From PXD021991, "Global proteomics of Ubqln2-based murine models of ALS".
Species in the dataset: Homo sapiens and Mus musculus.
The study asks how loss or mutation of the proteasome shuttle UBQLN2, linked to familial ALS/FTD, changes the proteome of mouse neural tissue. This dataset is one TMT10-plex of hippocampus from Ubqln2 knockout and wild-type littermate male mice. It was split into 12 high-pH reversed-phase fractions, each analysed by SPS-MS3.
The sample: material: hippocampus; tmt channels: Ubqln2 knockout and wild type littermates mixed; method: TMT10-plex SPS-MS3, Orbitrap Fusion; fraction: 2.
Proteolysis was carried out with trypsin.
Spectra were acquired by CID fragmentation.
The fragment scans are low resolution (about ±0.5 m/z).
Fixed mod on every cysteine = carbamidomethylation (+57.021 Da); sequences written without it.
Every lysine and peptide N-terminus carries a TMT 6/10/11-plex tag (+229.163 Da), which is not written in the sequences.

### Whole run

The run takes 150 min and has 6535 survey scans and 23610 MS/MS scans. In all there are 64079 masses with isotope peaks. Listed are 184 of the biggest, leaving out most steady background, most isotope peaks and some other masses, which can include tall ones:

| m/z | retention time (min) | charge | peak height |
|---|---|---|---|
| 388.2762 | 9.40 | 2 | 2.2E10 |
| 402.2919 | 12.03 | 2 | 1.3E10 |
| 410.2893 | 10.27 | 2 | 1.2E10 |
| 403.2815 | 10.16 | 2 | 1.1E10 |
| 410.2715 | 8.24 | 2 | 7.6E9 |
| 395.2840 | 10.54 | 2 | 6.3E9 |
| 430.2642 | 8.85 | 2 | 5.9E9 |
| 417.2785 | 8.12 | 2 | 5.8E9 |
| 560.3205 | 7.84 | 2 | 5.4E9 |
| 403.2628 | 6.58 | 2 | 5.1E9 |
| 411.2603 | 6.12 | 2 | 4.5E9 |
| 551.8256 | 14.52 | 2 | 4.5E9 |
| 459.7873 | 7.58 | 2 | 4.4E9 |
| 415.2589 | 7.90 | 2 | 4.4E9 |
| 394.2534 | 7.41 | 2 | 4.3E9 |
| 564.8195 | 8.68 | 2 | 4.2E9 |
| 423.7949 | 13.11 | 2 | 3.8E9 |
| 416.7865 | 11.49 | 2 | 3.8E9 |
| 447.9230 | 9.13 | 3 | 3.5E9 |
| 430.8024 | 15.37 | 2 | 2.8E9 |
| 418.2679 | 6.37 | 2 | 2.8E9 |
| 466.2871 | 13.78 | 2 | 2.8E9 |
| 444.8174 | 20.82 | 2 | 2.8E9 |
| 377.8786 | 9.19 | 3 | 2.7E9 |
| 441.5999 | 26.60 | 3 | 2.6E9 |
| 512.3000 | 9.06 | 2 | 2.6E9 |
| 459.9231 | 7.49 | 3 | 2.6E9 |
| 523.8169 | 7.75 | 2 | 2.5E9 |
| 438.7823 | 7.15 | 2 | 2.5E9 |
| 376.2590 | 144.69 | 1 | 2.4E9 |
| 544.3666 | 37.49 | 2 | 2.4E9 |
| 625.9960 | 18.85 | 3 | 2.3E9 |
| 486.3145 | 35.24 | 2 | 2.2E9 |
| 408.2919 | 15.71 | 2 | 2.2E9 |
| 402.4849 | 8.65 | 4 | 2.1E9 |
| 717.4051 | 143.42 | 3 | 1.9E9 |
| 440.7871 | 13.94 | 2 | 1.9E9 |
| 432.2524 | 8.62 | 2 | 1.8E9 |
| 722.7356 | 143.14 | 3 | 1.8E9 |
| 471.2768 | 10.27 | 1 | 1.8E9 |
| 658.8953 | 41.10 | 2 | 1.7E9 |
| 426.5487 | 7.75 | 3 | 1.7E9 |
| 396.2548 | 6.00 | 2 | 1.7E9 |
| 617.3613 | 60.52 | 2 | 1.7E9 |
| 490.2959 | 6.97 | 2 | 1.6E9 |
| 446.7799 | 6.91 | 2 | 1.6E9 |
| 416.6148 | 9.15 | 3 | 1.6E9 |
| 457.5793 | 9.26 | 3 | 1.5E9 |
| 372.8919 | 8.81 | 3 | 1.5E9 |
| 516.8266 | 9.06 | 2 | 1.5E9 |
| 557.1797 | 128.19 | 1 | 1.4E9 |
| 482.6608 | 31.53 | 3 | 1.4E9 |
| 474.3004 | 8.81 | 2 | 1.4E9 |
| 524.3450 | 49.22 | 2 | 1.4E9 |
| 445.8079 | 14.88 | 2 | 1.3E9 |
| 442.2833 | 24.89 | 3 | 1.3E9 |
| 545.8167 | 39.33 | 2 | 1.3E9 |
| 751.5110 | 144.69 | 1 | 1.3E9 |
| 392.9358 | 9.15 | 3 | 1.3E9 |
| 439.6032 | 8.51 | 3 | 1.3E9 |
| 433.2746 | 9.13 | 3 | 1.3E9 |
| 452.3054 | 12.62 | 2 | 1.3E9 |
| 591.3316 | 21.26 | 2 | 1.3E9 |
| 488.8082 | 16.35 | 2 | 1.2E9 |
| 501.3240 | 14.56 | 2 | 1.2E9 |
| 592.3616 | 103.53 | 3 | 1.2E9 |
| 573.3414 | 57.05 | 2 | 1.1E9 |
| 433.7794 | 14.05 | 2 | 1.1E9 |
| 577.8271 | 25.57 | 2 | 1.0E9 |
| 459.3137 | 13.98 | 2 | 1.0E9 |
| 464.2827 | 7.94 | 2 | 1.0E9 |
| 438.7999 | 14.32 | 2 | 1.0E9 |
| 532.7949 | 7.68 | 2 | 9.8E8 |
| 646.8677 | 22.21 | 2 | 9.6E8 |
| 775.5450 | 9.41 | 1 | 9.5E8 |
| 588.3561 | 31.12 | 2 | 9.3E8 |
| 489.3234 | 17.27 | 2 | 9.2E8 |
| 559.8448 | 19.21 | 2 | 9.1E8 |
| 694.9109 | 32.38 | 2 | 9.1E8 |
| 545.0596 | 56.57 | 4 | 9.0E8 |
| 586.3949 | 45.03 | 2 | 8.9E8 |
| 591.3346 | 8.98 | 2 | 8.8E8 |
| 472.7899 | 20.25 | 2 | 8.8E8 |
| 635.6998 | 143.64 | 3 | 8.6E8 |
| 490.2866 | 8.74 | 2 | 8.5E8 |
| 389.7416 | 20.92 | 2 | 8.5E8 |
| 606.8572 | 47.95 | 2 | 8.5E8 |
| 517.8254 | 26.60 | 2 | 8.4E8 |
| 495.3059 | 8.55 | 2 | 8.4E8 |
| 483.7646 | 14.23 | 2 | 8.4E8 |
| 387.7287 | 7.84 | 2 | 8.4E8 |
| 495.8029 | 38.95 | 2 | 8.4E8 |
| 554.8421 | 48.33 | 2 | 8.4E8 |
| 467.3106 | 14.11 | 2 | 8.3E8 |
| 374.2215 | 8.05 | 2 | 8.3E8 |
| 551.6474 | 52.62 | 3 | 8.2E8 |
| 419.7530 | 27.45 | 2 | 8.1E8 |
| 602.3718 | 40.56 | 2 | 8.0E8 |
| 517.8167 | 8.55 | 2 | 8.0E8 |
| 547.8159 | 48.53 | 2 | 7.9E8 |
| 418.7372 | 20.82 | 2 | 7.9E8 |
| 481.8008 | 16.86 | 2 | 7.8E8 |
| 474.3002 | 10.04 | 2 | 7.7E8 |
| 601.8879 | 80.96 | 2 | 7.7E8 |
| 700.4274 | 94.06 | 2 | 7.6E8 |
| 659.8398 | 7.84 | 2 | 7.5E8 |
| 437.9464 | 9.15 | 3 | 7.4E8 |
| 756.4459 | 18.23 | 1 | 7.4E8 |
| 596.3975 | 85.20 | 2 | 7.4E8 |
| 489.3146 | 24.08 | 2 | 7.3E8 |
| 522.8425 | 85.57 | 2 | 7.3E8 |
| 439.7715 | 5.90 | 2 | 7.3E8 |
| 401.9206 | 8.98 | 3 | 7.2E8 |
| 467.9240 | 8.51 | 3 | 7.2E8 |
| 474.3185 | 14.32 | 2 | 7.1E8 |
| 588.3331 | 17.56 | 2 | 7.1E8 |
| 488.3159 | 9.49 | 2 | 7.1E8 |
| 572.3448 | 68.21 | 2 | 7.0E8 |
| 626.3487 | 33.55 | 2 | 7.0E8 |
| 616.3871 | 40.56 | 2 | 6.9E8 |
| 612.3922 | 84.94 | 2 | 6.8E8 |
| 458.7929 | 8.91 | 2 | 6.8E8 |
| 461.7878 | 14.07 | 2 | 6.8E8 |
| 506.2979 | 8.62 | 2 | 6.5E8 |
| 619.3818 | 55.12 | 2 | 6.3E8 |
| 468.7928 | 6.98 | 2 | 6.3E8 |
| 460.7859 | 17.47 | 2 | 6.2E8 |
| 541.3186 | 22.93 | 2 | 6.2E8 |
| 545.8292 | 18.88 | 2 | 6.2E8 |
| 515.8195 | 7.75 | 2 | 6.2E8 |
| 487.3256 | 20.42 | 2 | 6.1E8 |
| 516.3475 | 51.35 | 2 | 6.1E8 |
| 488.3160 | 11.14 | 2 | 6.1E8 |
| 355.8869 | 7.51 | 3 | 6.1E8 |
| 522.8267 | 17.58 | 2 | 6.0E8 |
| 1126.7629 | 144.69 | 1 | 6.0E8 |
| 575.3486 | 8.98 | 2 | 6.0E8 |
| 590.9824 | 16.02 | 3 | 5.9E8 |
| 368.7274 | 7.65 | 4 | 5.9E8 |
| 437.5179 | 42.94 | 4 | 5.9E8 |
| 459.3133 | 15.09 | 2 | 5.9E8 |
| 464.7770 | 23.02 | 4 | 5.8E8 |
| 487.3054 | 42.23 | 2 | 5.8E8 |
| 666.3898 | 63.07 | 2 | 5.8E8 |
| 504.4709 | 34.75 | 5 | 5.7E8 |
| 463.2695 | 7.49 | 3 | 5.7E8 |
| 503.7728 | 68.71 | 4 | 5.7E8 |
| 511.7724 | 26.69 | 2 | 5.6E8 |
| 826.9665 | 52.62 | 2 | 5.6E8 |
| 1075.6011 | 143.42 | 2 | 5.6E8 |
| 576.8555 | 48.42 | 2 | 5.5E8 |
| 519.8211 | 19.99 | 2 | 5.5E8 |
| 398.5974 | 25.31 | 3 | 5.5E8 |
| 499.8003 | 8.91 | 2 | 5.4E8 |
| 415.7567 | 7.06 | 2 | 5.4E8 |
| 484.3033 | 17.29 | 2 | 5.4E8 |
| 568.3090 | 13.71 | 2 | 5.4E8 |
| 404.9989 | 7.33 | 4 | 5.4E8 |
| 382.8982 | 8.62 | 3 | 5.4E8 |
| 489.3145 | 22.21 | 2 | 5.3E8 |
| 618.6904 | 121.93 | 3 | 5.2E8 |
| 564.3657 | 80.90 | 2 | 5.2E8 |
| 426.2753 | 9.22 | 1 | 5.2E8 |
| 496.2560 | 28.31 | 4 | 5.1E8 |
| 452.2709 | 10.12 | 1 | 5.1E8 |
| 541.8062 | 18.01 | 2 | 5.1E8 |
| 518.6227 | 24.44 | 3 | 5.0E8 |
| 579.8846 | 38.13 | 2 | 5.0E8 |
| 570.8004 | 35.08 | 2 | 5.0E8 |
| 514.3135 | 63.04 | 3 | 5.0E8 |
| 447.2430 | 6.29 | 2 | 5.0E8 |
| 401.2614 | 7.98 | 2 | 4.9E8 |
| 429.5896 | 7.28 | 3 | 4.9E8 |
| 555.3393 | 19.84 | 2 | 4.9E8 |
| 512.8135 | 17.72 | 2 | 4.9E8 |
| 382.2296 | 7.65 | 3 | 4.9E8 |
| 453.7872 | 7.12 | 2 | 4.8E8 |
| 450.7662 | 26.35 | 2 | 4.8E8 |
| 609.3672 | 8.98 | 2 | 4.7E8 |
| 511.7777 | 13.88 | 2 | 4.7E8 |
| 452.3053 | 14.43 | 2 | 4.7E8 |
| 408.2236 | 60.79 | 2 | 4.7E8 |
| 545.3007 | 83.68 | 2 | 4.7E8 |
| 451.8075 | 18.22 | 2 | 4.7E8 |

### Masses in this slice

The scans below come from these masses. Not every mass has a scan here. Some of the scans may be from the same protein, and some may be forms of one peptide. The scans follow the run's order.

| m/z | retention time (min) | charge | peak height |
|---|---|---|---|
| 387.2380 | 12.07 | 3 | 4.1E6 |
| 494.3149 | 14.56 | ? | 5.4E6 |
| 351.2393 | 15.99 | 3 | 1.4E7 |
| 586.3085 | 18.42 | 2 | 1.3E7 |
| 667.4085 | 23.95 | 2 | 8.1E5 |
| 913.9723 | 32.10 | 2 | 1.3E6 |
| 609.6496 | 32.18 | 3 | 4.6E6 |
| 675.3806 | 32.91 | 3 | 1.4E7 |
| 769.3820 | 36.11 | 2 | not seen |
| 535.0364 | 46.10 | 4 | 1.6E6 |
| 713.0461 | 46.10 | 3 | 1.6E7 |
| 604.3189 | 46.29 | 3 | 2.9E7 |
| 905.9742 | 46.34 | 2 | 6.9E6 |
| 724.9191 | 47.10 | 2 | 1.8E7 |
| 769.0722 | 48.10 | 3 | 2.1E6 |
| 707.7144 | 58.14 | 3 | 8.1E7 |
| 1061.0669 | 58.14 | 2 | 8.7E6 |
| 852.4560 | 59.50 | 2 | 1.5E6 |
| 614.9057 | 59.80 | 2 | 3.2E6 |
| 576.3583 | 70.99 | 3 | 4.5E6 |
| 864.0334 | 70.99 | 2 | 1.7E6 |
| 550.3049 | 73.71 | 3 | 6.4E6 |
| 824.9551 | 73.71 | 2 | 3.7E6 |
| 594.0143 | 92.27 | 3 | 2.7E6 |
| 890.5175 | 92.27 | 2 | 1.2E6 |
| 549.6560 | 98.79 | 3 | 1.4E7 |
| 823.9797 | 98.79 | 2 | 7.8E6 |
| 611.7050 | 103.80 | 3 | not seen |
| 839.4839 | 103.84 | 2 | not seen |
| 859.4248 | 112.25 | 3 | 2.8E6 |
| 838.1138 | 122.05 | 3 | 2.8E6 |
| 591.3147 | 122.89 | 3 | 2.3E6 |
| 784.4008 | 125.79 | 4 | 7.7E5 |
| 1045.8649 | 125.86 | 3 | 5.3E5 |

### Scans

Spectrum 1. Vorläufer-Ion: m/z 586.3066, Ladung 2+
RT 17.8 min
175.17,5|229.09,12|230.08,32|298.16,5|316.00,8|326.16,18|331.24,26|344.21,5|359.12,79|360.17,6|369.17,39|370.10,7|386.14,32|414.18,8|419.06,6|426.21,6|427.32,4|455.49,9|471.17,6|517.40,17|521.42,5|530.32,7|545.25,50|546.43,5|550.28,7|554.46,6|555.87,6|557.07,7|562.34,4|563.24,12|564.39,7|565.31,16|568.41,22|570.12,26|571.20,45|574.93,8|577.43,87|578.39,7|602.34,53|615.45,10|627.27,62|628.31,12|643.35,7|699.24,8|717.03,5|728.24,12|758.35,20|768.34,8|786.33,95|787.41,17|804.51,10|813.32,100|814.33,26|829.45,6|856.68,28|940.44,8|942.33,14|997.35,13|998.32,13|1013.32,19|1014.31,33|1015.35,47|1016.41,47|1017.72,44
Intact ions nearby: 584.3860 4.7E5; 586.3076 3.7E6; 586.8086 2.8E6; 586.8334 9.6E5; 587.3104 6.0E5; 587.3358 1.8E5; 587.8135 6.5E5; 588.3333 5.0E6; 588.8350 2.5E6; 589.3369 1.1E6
Peptide: EWGPSPGGR (near certain, 99%)
From: non-specific serine/threonine protein kinase (Lmtk3, A0A3B2WCD2)
Ion assignments:
  175.17 y1
  331.24 a1
  359.12 b1
  360.17 b1 M+1
  369.17 y4-NH3
  370.10 y4-NH3 M+1
  386.14 y4
  545.25 b2
  546.43 b2 M+1
  570.12 y6
  577.43 precursor-H2O 2+
  602.34 b3
  627.27 y7
  628.31 y7 M+1
  699.24 b4
  758.35 a5
  768.34 b5-H2O
  786.33 b5
  787.41 b5 M+1
  813.32 y8
  814.33 y8 M+1
  940.44 b7
  997.35 b8

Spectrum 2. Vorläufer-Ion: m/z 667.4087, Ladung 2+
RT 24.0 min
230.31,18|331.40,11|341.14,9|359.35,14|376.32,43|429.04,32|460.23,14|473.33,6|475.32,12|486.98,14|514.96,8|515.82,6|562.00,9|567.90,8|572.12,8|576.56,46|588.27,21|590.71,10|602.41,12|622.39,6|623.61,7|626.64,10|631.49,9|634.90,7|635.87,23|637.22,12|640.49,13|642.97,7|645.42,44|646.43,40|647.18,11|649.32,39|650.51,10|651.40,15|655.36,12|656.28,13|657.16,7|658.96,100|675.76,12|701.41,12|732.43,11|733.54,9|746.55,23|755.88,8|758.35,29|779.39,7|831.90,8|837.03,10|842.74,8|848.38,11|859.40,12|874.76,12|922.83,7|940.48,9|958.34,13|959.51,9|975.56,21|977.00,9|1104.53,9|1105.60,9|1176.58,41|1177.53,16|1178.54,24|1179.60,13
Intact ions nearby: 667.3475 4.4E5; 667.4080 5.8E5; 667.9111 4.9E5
Peptide: ETQAVTVK (near certain, 99%)
From: Zinc finger protein 827 (Znf827, Q505G8)
Ion assignments:
  359.35 b1 or y1-NH3
  376.32 y1
  460.23 b2
  475.32 y2
  576.56 y3
  588.27 b3
  746.55 y5
  758.35 b5
  859.40 b6
  874.76 y6
  940.48 b7-H2O
  958.34 b7
  959.51 b7 M+1
  975.56 y7

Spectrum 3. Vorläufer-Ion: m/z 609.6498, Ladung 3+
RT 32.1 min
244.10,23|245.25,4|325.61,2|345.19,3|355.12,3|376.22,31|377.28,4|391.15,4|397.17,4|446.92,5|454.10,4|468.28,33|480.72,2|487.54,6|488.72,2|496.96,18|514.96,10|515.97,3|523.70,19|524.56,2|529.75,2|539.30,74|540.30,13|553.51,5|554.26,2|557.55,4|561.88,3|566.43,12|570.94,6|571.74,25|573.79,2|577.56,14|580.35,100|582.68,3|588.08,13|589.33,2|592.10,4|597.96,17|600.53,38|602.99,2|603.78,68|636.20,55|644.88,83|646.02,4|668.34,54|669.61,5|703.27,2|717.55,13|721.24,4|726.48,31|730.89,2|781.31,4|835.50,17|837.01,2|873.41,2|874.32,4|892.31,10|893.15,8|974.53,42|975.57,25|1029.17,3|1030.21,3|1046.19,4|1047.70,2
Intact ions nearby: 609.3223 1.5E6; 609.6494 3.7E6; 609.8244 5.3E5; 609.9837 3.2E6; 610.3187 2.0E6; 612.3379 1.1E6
Peptide: SM[+15.9949]EQNGPGLEYK (near certain, 99%)
From: Neural cell adhesion molecule L1-like protein (Chl1, P70232)
Ion assignments:
  376.22 y1
  377.28 y1 M+1
  468.28 y6 2+
  496.96 y7 2+
  514.96 b8-H2O 2+
  523.70 b8 2+
  539.30 y2
  540.30 y2 M+1
  571.74 b9-H2O 2+ or b9-NH3 2+
  580.35 b9 2+
  603.78 precursor-H2O 3+
  644.88 b10 2+
  668.34 y3
  703.27 b4-H2O
  717.55 b11-H2O 2+
  721.24 b4
  726.48 b11 2+
  874.32 b6-H2O
  892.31 b6

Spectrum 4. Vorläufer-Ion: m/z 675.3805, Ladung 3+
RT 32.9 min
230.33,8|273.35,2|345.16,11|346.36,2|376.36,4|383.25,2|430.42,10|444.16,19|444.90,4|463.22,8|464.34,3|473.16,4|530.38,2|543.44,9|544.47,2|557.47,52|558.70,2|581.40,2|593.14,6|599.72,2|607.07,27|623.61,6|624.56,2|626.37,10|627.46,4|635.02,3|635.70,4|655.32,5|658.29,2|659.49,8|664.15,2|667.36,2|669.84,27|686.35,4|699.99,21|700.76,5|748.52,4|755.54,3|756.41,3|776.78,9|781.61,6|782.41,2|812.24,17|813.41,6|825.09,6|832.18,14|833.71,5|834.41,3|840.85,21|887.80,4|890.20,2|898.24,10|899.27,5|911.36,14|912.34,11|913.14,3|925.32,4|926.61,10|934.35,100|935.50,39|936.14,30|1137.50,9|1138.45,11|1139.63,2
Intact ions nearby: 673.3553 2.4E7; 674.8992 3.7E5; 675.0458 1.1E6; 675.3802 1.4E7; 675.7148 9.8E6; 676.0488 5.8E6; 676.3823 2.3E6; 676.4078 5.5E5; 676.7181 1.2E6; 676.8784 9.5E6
Peptide: DQGKPEVGEYSK (near certain, 99%)
From: Citron Rho-interacting kinase (Cit, P49025)
Ion assignments:
  345.16 b1
  376.36 y1
  444.16 b4 2+
  463.22 y2
  473.16 b2
  557.47 b6 2+
  607.07 b7 2+
  626.37 y3
  627.46 y3 M+1
  699.99 b9 2+
  776.78 y10 2+
  781.61 b10 2+
  812.24 y5
  813.41 y5 M+1
  825.09 b11 2+
  840.85 y11 2+
  911.36 y6
  1137.50 y8

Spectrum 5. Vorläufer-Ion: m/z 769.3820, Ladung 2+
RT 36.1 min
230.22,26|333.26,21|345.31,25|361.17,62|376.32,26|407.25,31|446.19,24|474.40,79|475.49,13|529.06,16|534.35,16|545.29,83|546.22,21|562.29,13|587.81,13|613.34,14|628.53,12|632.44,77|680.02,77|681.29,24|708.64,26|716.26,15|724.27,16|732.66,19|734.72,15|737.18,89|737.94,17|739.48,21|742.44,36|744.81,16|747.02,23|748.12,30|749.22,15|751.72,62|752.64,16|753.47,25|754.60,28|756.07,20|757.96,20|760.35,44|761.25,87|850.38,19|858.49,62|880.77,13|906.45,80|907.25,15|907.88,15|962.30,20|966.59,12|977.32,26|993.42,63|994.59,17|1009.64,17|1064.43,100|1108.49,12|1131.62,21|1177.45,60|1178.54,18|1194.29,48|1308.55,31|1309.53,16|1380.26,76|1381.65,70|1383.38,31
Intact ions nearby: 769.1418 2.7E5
Peptide: MIASPEGSETMR (near certain, 99%)
From: Erythrocyte membrane protein band 4.1 like 1 (Epb41l1, E9PV14)
Ion assignments:
  333.26 a1
  361.17 b1
  407.25 y3
  446.19 a2
  474.40 b2
  475.49 b2 M+1
  545.29 b3
  546.22 b3 M+1
  632.44 b4
  680.02 y6
  760.35 precursor-H2O 2+
  761.25 precursor-NH3 2+
  858.49 b6
  906.45 y8
  907.25 y8 M+1
  993.42 y9
  994.59 y9 M+1
  1064.43 y10
  1131.62 b9
  1177.45 y11
  1178.54 y11 M+1

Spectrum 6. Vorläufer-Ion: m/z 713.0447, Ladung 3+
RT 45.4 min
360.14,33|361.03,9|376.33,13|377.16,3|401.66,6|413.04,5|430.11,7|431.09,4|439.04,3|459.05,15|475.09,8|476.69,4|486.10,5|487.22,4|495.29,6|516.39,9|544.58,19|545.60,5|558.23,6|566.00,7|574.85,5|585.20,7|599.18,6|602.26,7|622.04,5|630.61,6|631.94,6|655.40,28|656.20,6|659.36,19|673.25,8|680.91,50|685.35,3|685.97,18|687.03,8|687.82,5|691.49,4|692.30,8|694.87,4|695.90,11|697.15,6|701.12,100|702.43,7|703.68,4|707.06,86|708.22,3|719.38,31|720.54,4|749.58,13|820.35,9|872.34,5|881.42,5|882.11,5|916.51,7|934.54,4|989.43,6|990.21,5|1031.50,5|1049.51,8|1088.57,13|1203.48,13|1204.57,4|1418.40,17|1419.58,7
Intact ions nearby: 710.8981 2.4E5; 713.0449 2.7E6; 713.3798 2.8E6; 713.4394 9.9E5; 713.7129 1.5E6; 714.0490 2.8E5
Peptide: VSAADSTQVDGGTPM[+15.9949]VK (near certain, 99%)
From: Erythrocyte membrane protein band 4.1 like 1 (Epb41l1, E9PV14)
Ion assignments:
  360.14 y4 2+
  376.33 y1
  377.16 y1 M+1
  475.09 y2
  495.29 b8 2+
  516.39 y8-H2O 2+
  544.58 b9 2+
  558.23 b4
  574.85 y9 2+
  602.26 b10 2+
  655.40 b5-H2O
  656.20 b5-H2O M+1
  659.36 b12 2+
  673.25 b5
  701.12 b13-H2O 2+ or y4-H2O
  707.06 precursor-H2O 3+
  719.38 y4
  720.54 y4 M+1
  749.58 b14-H2O 2+
  820.35 y5
  881.42 b16 2+
  934.54 y7
  989.43 b8
  1049.51 y8
  1088.57 b9
  1203.48 b10
  1204.57 b10 M+1
  1418.40 b13
  1419.58 b13 M+1

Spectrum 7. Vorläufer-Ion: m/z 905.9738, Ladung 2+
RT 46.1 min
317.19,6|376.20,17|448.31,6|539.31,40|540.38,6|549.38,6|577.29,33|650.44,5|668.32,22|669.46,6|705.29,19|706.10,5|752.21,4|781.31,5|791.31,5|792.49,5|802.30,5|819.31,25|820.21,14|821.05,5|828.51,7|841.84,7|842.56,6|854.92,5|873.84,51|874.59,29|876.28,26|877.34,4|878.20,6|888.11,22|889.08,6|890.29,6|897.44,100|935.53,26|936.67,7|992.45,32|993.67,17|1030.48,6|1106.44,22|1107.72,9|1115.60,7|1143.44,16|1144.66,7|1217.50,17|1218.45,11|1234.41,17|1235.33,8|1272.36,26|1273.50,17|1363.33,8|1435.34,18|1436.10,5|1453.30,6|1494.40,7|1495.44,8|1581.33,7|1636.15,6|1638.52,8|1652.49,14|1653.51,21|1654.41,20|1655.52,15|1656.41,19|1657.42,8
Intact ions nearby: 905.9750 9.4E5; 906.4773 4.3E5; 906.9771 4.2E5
Against scan 3, the neutral mass is about 15.99 Da lighter. Shared peaks include that scan's y1, y2 and y3. Shifted by that mass: scan 3's b4 to 705.29, b6 to 876.28.
Peptide: SMEQNGPGLEYK (near certain, 99%)
From: Neural cell adhesion molecule L1-like protein (Chl1, P70232)
Ion assignments:
  317.19 b1
  376.20 y1
  448.31 b2
  539.31 y2
  540.38 y2 M+1
  577.29 b3
  668.32 y3
  669.46 y3 M+1
  705.29 b4
  706.10 b4 M+1
  781.31 y4
  791.31 a5
  802.30 b5-NH3
  819.31 b5
  820.21 b5 M+1
  876.28 b6
  877.34 b6 M+1
  935.53 y6
  936.67 y6 M+1
  992.45 y7
  1030.48 b8
  1106.44 y8
  1143.44 b9
  1217.50 y9-NH3
  1218.45 y9-NH3 M+1

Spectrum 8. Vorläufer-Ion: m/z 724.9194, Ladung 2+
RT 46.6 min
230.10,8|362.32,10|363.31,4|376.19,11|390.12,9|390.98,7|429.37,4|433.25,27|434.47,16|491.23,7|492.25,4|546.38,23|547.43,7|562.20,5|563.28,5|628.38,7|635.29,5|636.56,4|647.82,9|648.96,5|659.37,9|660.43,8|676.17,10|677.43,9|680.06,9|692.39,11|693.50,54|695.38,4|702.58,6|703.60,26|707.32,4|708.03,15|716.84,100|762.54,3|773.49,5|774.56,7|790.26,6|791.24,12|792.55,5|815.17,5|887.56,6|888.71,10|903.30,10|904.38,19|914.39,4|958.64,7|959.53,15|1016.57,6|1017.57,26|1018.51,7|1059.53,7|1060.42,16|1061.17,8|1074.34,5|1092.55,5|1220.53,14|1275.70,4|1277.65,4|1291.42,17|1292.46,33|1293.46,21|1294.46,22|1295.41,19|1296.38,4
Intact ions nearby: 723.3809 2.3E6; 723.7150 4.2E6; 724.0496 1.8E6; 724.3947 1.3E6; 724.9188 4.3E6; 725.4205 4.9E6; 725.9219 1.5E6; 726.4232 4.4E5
Peptide: CTANNLLGK (near certain, 99%)
From: Neural cell adhesion molecule L1-like protein (Chl1, P70232)
Ion assignments:
  362.32 a1
  376.19 y1
  390.12 b1
  433.25 y2
  491.23 b2
  546.38 y3
  547.43 y3 M+1
  562.20 b3
  659.37 y4
  676.17 b4
  716.84 precursor-NH3 2+
  773.49 y5
  790.26 b5
  887.56 y6
  903.30 b6
  958.64 y7
  1016.57 b7
  1059.53 y8

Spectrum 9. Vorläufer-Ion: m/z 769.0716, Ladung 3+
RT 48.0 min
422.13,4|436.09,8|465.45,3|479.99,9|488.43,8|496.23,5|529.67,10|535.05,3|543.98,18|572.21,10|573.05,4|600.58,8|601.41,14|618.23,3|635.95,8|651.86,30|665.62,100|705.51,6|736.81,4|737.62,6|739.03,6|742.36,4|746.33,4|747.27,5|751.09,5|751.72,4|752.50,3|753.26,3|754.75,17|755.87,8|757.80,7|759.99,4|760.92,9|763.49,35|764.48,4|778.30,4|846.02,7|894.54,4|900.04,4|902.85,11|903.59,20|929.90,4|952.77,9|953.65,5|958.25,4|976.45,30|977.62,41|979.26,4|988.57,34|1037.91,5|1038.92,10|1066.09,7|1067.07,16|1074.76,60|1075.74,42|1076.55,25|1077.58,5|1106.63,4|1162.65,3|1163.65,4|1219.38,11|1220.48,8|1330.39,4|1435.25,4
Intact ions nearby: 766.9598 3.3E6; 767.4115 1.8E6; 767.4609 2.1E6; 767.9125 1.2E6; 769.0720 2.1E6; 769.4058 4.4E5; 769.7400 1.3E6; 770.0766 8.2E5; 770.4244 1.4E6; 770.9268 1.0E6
Peptide: GTLFVPQNSGLGENETLSGR (long shot, 25%)
From: Stabilin-2 (STAB2, Q8WWQ8, Homo sapiens), if the peptide is right
Ion assignments:
  529.67 y10-H2O 2+ or y10-NH3 2+
  543.98 b8 2+
  601.41 y12-H2O 2+
  763.49 precursor-H2O 3+
  902.85 y17 2+
  1066.09 b19 2+
  1219.38 y12
  1220.48 y12 M+1

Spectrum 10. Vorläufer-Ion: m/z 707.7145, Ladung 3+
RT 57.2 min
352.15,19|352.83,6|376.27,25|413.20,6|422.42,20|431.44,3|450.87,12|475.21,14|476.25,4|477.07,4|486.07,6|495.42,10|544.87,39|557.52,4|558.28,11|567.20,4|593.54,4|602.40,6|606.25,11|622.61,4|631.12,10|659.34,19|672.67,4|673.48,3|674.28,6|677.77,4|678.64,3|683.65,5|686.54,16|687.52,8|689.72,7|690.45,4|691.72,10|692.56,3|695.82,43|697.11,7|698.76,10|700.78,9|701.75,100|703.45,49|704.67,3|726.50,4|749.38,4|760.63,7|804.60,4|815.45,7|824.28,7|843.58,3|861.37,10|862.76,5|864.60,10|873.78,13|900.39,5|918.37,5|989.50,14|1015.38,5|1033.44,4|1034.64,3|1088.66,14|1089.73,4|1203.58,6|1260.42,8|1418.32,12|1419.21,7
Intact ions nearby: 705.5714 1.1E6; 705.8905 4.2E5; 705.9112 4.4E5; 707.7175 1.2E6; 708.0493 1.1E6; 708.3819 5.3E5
Relative to scan 6, the neutral mass is about 15.99 Da lighter. The peaks in common include that scan's b8 2+, b9, b9 2+, b10, b10 2+, b12 2+, y1 and y2. Moved by the same mass, divided by the ion's charge: that scan's b16 2+ to 873.78, y4 to 703.45, y4 2+ to 352.15, y5 to 804.60, y7 to 918.37.
Peptide: VSAADSTQVDGGTPMVK (near certain, 99%)
From: Erythrocyte membrane protein band 4.1 like 1 (Epb41l1, E9PV14)
Ion assignments:
  352.15 y4 2+
  376.27 y1
  475.21 y2
  476.25 y2 M+1
  495.42 b8 2+
  544.87 b9 2+
  558.28 b4
  602.40 b10 2+
  606.25 y3
  631.12 y10 2+ or b11 2+
  659.34 b12 2+
  700.78 b13-H2O 2+
  701.75 precursor-H2O 3+
  703.45 y4
  749.38 b14-H2O 2+
  804.60 y5
  861.37 y6 or b7
  864.60 b16-H2O 2+
  873.78 b16 2+
  900.39 y7-H2O
  918.37 y7
  989.50 b8
  1033.44 y8
  1088.66 b9
  1089.73 b9 M+1
  1203.58 b10

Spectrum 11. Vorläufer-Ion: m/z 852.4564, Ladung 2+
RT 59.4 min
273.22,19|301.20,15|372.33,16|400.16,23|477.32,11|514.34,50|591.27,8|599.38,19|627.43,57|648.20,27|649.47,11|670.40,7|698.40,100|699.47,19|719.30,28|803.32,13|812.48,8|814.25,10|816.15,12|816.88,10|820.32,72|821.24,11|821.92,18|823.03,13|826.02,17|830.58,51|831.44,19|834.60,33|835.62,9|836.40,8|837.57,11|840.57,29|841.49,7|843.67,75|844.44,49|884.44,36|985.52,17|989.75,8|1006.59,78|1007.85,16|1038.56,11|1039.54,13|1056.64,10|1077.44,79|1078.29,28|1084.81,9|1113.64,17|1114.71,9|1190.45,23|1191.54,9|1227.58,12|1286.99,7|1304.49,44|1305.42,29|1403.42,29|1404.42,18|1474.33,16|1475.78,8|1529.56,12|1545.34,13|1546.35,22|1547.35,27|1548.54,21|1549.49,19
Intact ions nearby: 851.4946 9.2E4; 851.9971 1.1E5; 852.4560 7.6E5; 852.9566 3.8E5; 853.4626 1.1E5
Peptide: AVNLAWTAGNSNTR (near certain, 99%)
From: Non-selective voltage-gated ion channel VDAC1 (Vdac1, Q60932)
Ion assignments:
  273.22 a1
  301.20 b1
  372.33 a2
  400.16 b2
  477.32 y4
  514.34 b3
  591.27 y5
  599.38 a4
  627.43 b4
  648.20 y6
  670.40 a5
  698.40 b5
  699.47 b5 M+1
  719.30 y7
  803.32 y8-NH3
  820.32 y8
  821.24 y8 M+1
  843.67 precursor-H2O 2+
  884.44 b6
  985.52 b7
  1006.59 y9
  1038.56 b8-H2O
  1039.54 b8-NH3
  1056.64 b8
  1077.44 y10
  1078.29 y10 M+1
  1113.64 b9
  1114.71 b9 M+1
  1190.45 y11
  1191.54 y11 M+1
  1227.58 b10
  1304.49 y12
  1305.42 y12 M+1
  1403.42 y13
  1404.42 y13 M+1
  1529.56 b13

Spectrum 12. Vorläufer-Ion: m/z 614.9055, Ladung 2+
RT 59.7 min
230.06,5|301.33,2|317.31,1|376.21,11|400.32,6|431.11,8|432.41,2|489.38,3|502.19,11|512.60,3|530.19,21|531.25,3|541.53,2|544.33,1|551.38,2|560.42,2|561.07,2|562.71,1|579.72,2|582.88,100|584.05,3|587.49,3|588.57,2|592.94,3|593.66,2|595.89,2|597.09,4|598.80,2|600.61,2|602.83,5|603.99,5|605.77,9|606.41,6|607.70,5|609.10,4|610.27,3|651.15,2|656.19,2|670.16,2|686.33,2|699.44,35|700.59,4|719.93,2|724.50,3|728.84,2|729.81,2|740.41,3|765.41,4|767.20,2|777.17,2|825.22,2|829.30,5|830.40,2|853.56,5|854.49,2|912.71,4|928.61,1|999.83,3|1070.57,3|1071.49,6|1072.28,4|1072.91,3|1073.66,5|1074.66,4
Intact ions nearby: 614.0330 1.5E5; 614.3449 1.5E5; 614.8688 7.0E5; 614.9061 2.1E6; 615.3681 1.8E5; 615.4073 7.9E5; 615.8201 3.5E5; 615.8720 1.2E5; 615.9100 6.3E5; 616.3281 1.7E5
Peptide: SGGVPLIK (near certain, 99%)
From: Lysine-specific demethylase 9 (Rsbn1, Q80T69)
Ion assignments:
  376.21 y1
  431.11 b3
  489.38 y2
  502.19 a4
  530.19 b4
  531.25 b4 M+1
  605.77 precursor-H2O 2+
  699.44 y4
  700.59 y4 M+1
  740.41 b6
  853.56 b7
  854.49 b7 M+1
  912.71 y7

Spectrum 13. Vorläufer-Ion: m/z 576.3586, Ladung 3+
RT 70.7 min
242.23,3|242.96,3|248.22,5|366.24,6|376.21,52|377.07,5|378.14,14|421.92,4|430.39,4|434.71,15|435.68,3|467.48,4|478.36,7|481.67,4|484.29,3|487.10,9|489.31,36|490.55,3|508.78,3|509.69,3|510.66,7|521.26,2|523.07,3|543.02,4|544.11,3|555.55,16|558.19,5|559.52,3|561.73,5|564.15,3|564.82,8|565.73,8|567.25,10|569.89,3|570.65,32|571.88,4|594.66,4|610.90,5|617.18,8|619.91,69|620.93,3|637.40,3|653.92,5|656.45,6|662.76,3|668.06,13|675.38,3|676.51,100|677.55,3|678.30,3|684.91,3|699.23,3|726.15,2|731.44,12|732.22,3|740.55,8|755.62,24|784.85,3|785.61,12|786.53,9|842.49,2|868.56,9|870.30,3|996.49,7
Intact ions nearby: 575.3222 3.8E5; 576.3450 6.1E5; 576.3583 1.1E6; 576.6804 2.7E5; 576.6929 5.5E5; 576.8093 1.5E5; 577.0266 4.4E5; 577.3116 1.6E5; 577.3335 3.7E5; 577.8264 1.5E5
Peptide: ANQLVLQNQLK (near certain, 99%)
From: BRCA1-associated protein (Brap, Q99MP8)
Ion assignments:
  376.21 y1
  377.07 y1 M+1
  378.14 b5 2+
  430.39 y5 2+
  434.71 b6 2+
  487.10 y6 2+
  489.31 y2
  555.55 b8 2+
  570.65 precursor-H2O 3+
  619.91 b9 2+
  656.45 b4
  676.51 b10 2+
  731.44 y4
  755.62 b5
  868.56 b6
  996.49 b7

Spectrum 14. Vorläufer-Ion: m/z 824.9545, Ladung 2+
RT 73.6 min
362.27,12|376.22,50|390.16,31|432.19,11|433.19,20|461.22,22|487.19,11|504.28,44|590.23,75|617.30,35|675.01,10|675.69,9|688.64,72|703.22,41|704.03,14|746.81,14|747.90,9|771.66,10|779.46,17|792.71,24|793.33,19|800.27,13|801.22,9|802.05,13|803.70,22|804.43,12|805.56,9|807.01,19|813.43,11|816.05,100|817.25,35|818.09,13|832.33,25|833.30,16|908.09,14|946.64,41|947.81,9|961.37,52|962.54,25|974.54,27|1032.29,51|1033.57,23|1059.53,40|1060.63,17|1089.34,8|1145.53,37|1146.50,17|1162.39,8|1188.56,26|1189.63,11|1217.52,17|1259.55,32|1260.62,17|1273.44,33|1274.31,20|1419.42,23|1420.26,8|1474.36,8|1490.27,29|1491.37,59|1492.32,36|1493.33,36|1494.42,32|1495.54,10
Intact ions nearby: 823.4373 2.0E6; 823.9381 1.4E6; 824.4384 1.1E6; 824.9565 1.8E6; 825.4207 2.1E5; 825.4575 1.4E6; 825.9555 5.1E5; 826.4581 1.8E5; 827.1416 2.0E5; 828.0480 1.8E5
Peptide: CAELEEALQK (near certain, 99%)
From: Citron Rho-interacting kinase (Cit, P49025)
Ion assignments:
  362.27 a1
  376.22 y1
  390.16 b1
  433.19 a2
  461.22 b2
  487.19 y2-NH3
  504.28 y2
  590.23 b3
  617.30 y3
  703.22 b4
  704.03 b4 M+1
  816.05 precursor-H2O 2+
  832.33 b5
  833.30 b5 M+1
  946.64 y6
  947.81 y6 M+1
  961.37 b6
  962.54 b6 M+1
  1032.29 b7
  1059.53 y7
  1060.63 y7 M+1
  1145.53 b8
  1146.50 b8 M+1
  1188.56 y8
  1189.63 y8 M+1
  1259.55 y9
  1260.62 y9 M+1
  1273.44 b9
  1274.31 b9 M+1

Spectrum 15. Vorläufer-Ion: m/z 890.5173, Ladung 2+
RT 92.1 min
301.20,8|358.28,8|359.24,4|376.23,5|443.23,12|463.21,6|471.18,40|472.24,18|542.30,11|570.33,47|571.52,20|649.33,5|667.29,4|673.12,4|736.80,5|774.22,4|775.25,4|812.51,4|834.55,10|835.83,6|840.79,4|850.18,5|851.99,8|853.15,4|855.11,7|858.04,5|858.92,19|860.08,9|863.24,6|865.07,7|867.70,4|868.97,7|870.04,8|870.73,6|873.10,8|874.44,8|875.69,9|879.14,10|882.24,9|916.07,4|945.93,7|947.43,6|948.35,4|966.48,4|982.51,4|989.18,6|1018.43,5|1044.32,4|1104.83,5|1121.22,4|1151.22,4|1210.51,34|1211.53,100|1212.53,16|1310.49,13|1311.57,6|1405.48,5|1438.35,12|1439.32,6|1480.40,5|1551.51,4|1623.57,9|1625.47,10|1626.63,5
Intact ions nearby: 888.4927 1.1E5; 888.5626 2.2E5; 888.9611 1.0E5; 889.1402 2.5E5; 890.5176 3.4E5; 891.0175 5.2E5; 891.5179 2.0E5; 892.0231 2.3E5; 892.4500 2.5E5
Peptide: AGLVPFTESSVSK (near certain, 99%)
From: Transcription factor HIVEP2 (Hivep2, Q3UHF7)
Ion assignments:
  301.20 b1
  376.23 y1
  443.23 a3
  463.21 y2
  471.18 b3
  472.24 b3 M+1
  542.30 a4
  570.33 b4
  571.52 b4 M+1
  667.29 b5
  966.48 y7
  1210.51 y9

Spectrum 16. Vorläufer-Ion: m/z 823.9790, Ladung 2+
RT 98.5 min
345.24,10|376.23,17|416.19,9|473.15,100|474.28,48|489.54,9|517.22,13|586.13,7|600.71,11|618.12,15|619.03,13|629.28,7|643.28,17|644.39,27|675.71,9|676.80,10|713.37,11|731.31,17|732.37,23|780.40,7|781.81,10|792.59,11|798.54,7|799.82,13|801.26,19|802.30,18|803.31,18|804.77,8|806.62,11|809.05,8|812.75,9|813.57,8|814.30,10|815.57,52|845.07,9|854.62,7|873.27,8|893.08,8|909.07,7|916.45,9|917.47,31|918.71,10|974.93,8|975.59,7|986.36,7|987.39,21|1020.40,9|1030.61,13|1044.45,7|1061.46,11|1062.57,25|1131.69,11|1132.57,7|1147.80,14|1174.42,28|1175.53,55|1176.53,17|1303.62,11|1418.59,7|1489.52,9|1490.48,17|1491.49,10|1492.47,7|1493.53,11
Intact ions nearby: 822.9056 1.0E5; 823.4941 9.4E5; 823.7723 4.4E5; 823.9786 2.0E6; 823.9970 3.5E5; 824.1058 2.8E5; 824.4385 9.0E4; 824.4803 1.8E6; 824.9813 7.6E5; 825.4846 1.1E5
Peptide: DTATLSWGLPK (near certain, 99%)
From: Neural cell adhesion molecule L1-like protein (Chl1, P70232)
Ion assignments:
  345.24 b1
  376.23 y1
  473.15 y2
  517.22 b3
  586.13 y3
  618.12 b4
  643.28 y4
  713.37 b5-H2O
  731.31 b5
  916.45 y6
  986.36 b7-H2O
  1044.45 b8-NH3
  1061.46 b8
  1174.42 b9

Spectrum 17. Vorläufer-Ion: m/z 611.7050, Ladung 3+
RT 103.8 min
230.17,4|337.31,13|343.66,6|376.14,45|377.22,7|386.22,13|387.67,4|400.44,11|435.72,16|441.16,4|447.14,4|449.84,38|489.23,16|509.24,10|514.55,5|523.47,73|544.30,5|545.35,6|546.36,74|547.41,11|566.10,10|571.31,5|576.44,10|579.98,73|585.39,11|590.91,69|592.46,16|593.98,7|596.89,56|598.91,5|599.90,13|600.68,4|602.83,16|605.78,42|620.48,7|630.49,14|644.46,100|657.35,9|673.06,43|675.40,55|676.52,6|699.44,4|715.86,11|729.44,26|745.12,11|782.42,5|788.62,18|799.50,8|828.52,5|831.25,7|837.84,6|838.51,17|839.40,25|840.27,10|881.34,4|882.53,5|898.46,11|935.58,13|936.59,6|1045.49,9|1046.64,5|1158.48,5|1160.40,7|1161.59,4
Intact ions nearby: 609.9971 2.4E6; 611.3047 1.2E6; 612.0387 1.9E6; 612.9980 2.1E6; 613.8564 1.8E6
Peptide: DRGQLVFLEGLK (near certain, 99%)
From: Elongator complex protein 6 (Elp6, Q8BK75)
Ion assignments:
  343.66 b4 2+
  376.14 y1
  377.22 y1 M+1
  400.44 b5 2+
  449.84 b6 2+
  489.23 y2
  523.47 b7 2+
  546.36 y3
  547.41 y3 M+1
  579.98 b8 2+
  605.78 precursor-H2O 3+
  644.46 b9 2+
  657.35 y4-H2O
  673.06 b10 2+
  675.40 y4
  676.52 y4 M+1
  729.44 b11 2+
  745.12 y11 2+
  782.42 b5-NH3
  788.62 y5
  799.50 b5
  898.46 b6
  935.58 y6
  936.59 y6 M+1
  1045.49 b7
  1046.64 b7 M+1
  1158.48 b8

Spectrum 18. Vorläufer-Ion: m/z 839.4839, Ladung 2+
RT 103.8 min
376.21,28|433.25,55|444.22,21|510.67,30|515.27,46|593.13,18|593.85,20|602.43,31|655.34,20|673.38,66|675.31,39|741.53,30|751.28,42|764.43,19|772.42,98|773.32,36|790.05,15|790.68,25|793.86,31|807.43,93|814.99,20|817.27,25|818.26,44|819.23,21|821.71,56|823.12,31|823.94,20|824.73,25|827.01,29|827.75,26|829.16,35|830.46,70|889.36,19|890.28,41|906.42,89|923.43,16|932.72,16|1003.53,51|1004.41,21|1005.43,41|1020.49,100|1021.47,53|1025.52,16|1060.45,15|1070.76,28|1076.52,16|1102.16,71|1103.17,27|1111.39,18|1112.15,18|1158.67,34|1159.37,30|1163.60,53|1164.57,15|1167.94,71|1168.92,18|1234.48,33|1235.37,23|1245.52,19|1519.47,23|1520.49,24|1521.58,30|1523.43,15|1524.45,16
Peptide: TLASAVACLEGK (near certain, 99%)
From: BRCA1-associated protein (Brap, Q99MP8)
Ion assignments:
  376.21 y1
  433.25 y2
  444.22 b2
  515.27 b3
  602.43 b4
  655.34 b5-H2O
  673.38 b5
  675.31 y4
  772.42 b6
  773.32 b6 M+1
  830.46 precursor-H2O 2+
  889.36 y6-NH3
  906.42 y6
  1003.53 b8
  1004.41 b8 M+1
  1005.43 y7
  1076.52 y8
  1163.60 y9
  1164.57 y9 M+1
  1234.48 y10
  1235.37 y10 M+1
  1245.52 b10

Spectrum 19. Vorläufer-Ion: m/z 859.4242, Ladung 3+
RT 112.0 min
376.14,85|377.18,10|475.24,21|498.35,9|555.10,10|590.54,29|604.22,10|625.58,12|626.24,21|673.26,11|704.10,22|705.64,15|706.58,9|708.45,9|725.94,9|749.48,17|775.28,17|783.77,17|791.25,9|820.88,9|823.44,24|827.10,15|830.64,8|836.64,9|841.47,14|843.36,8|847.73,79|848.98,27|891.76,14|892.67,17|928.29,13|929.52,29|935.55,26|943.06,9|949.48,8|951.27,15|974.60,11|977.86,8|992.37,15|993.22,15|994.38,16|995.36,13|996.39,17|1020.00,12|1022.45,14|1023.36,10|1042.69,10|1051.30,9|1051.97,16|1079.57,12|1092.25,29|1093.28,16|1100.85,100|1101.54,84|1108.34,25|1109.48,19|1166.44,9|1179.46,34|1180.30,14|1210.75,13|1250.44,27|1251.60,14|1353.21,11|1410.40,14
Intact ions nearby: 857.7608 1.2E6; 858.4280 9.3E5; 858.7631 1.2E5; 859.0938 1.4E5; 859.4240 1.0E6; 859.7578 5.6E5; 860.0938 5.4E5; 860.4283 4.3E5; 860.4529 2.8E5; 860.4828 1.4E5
Peptide: FEDGAVFLAACSSGDTDEVK (near certain, 99%)
From: Protein phosphatase 1 regulatory subunit 12B (Ppp1r12b, Q8BG95)
Ion assignments:
  376.14 y1
  475.24 y2
  604.22 y3
  705.64 b11 2+
  749.48 b12 2+ or b5
  791.25 y13 2+
  929.52 b16 2+
  935.55 y6
  977.86 b17-H2O 2+
  992.37 y7
  1051.30 b18 2+
  1079.57 y8
  1100.85 b19 2+ or y19 2+
  1108.34 b8
  1109.48 b8 M+1
  1166.44 y9
  1179.46 b9
  1180.30 b9 M+1
  1250.44 b10
  1251.60 b10 M+1
  1410.40 b11

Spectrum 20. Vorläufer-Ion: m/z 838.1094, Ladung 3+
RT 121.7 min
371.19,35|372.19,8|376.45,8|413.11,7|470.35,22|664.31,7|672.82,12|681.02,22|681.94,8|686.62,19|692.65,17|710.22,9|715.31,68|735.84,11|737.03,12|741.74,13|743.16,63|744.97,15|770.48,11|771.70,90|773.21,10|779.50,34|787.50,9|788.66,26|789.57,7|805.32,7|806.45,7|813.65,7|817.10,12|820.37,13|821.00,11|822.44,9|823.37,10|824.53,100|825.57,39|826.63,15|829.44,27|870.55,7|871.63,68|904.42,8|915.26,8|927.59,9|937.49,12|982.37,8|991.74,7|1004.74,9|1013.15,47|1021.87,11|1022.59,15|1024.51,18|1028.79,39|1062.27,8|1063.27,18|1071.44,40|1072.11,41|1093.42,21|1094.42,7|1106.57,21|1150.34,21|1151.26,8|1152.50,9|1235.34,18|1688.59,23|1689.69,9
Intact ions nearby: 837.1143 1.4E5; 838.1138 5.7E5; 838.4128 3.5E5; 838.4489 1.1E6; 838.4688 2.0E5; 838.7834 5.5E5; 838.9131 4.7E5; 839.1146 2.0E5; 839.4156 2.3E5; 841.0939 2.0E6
Peptide: EDFASENAGPLQSLPGTVVPVR (very likely, 90%)
From: Transcription factor HIVEP2 (Hivep2, Q3UHF7)
Ion assignments:
  371.19 y3
  372.19 y3 M+1
  413.11 y8 2+
  470.35 y4
  664.31 a4
  681.02 b11 2+
  710.22 y14 2+ or y7-NH3
  735.84 b12-H2O 2+
  737.03 y15-H2O 2+
  744.97 b12 2+
  779.50 b5 or b13-H2O 2+
  788.66 b13 2+
  806.45 y8-H2O
  824.53 y8
  825.57 y8 M+1
  937.49 y9
  1013.15 b18-H2O 2+
  1021.87 b18 2+
  1024.51 y10
  1071.44 b19 2+
  1093.42 b8
  1094.42 b8 M+1
  1150.34 b9
  1151.26 b9 M+1
  1152.50 y11

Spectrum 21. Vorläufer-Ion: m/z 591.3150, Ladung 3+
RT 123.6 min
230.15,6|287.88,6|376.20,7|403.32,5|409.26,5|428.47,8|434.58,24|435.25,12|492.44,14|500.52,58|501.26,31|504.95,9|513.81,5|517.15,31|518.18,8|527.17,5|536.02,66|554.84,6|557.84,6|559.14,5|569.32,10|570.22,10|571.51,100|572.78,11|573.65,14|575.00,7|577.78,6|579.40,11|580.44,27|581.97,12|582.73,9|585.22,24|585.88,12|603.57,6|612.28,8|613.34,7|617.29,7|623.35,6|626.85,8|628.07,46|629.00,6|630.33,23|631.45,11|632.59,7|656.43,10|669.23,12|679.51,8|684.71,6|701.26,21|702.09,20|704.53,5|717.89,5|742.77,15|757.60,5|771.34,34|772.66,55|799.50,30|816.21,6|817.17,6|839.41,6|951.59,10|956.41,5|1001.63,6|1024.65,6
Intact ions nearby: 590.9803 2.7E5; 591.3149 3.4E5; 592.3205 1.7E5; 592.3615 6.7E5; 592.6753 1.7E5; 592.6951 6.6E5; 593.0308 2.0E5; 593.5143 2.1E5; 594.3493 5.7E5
Peptide: SPELDPMAALNDIR via the M+1 peak (near certain, 99%)
From: N-chimaerin (Chn1, Q91V57)
Ion assignments:
  403.32 y3
  501.26 y9 2+
  517.15 y4
  518.18 y4 M+1
  536.02 b8 2+
  571.51 b9 2+
  585.22 precursor-H2O 3+
  612.28 y5-H2O
  628.07 b10 2+
  630.33 y5
  631.45 y5 M+1
  656.43 b4
  679.51 y12 2+
  701.26 y6
  742.77 b12 2+
  771.34 b5
  772.66 y7

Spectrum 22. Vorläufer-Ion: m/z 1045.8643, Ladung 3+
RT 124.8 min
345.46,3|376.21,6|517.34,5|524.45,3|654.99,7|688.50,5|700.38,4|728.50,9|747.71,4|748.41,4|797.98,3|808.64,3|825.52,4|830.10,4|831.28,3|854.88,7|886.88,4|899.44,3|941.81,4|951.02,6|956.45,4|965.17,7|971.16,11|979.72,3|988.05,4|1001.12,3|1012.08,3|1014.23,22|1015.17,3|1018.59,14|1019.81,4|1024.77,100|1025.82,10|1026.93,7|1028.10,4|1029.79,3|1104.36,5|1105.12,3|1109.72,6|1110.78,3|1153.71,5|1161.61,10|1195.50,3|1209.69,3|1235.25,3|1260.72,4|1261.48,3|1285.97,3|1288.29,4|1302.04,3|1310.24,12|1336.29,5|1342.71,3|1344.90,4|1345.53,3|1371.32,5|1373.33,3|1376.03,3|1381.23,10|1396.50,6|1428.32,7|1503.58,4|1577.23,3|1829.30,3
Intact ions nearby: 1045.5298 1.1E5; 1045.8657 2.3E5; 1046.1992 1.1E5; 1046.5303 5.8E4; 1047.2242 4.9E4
Peptide: DGDVTITN[+0.9840]DGATILSM[+15.9949]MDVDHQIAK (long shot, 30%); else DGDVTITNDGATILSM[+15.9949]MDVDHQIAK via the M+1 peak (long shot, 10%)
From: T-complex protein 1 subunit epsilon (Cct5, P80316), if the peptide is right
Ion assignments, taking the likeliest candidate:
  376.21 y1
  517.34 b3
  688.50 y4
  825.52 y5
  988.05 y16 2+
  1018.59 a8
  1153.71 y19 2+
  1161.61 b9
  1260.72 y21 2+
  1310.24 y22 2+
  1396.50 y24 2+

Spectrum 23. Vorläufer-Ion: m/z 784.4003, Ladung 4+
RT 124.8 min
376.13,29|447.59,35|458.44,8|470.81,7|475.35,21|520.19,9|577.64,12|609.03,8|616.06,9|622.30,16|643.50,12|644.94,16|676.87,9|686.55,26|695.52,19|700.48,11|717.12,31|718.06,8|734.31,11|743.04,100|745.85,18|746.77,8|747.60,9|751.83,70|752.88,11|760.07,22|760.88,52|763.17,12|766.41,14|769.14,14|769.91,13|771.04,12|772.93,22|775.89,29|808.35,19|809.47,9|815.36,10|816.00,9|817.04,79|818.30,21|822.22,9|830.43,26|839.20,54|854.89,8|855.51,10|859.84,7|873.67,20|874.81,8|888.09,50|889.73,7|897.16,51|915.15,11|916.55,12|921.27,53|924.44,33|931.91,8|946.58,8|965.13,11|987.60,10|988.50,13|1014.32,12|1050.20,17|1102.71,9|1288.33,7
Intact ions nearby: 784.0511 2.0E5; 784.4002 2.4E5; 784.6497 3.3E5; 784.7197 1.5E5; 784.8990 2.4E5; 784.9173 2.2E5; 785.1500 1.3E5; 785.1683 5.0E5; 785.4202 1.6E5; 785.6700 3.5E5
Peptide: DGDVTITNDGATILSM[+15.9949]MDVDHQIAK (likely, 70%); else DGDVTITNDGATILSMM[+15.9949]DVDHQIAK (long shot, 30%)
Localization is not certain.
From: T-complex protein 1 subunit epsilon (Cct5, P80316)
Ion assignments, taking the likeliest candidate:
  376.13 y1
  447.59 y2
  470.81 y6 2+
  520.19 y7 2+
  616.06 b4
  643.50 y9 2+
  695.52 b12 2+
  717.12 b5 or y10 2+
  743.04 b13-H2O 2+
  751.83 b13 2+
  769.14 y19 3+
  817.04 y12 2+
  830.43 b6
  873.67 y13 2+ or y22 3+
  916.55 b16-H2O 2+
  924.44 y14 2+
  1102.71 y18 2+

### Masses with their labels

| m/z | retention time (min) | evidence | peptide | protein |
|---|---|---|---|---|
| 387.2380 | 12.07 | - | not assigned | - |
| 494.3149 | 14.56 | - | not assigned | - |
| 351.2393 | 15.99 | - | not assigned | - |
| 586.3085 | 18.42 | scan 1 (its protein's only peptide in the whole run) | EWGPSPGGR | Lmtk3 (rests on one peptide) |
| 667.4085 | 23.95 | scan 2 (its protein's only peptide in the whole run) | ETQAVTVK | Znf827 (rests on one peptide) |
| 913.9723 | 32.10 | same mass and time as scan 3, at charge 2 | SM[+15.9949]EQNGPGLEYK | Chl1 |
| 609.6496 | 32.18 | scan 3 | SM[+15.9949]EQNGPGLEYK | Chl1 |
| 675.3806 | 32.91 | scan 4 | DQGKPEVGEYSK | Cit |
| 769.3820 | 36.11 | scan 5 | MIASPEGSETMR | Epb41l1 |
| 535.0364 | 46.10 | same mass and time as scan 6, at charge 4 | VSAADSTQVDGGTPM[+15.9949]VK | Epb41l1 |
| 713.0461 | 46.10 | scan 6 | VSAADSTQVDGGTPM[+15.9949]VK | Epb41l1 |
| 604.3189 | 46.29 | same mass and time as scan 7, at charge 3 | SMEQNGPGLEYK | Chl1 |
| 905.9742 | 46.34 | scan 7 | SMEQNGPGLEYK | Chl1 |
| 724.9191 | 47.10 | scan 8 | CTANNLLGK | Chl1 |
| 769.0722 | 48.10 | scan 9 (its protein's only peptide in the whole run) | GTLFVPQNSGLGENETLSGR (only a guess) | STAB2, if the peptide is right (rests on one peptide) |
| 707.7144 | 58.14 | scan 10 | VSAADSTQVDGGTPMVK | Epb41l1 |
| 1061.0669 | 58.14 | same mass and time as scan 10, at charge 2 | VSAADSTQVDGGTPMVK | Epb41l1 |
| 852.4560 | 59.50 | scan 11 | AVNLAWTAGNSNTR | Vdac1 |
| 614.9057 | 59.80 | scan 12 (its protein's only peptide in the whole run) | SGGVPLIK | Rsbn1 (rests on one peptide) |
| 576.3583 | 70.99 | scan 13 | ANQLVLQNQLK | Brap |
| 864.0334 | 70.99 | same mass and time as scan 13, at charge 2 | ANQLVLQNQLK | Brap |
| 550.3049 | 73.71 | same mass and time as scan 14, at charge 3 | CAELEEALQK | Cit |
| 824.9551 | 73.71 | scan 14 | CAELEEALQK | Cit |
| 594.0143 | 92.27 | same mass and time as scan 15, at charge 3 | AGLVPFTESSVSK | Hivep2 |
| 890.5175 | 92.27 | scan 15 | AGLVPFTESSVSK | Hivep2 |
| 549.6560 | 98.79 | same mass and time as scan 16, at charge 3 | DTATLSWGLPK | Chl1 |
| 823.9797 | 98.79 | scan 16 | DTATLSWGLPK | Chl1 |
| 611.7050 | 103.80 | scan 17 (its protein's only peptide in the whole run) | DRGQLVFLEGLK | Elp6 (rests on one peptide) |
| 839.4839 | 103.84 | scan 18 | TLASAVACLEGK | Brap |
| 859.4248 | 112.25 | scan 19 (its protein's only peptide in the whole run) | FEDGAVFLAACSSGDTDEVK | Ppp1r12b (rests on one peptide) |
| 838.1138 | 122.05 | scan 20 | EDFASENAGPLQSLPGTVVPVR | Hivep2 |
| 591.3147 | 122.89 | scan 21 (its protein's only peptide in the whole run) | SPELDPMAALNDIR via the M+1 peak | Chn1 (rests on one peptide) |
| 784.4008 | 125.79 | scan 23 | DGDVTITNDGATILSM[+15.9949]MDVDHQIAK (site uncertain) | Cct5 |
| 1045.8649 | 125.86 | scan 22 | DGDVTITN[+0.9840]DGATILSM[+15.9949]MDVDHQIAK (only a guess) | Cct5, if the peptide is right |

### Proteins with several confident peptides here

- Scans 3, 7, 8 and 16: 3 peptides of Neural cell adhesion molecule L1-like protein (Chl1, P70232). These scans cover residues 310-318, 737-748 and 930-940 of its 1209 residues.
- Scans 4 and 14: 2 peptides of Citron Rho-interacting kinase (Cit, P49025). These scans cover residues 614-625 and 1298-1307 of its 2055 residues.
- Scans 5, 6 and 10: 2 peptides of Erythrocyte membrane protein band 4.1 like 1 (Epb41l1, E9PV14). These scans cover residues 632-643 and 1397-1413 of its 1556 residues.
- Scans 13 and 18: 2 peptides of BRCA1-associated protein (Brap, Q99MP8). These scans cover residues 40-51 and 498-508 of its 591 residues.
- Scans 15 and 20: 2 peptides of Transcription factor HIVEP2 (Hivep2, Q3UHF7). These scans cover residues 245-257 and 1304-1325 of its 2430 residues.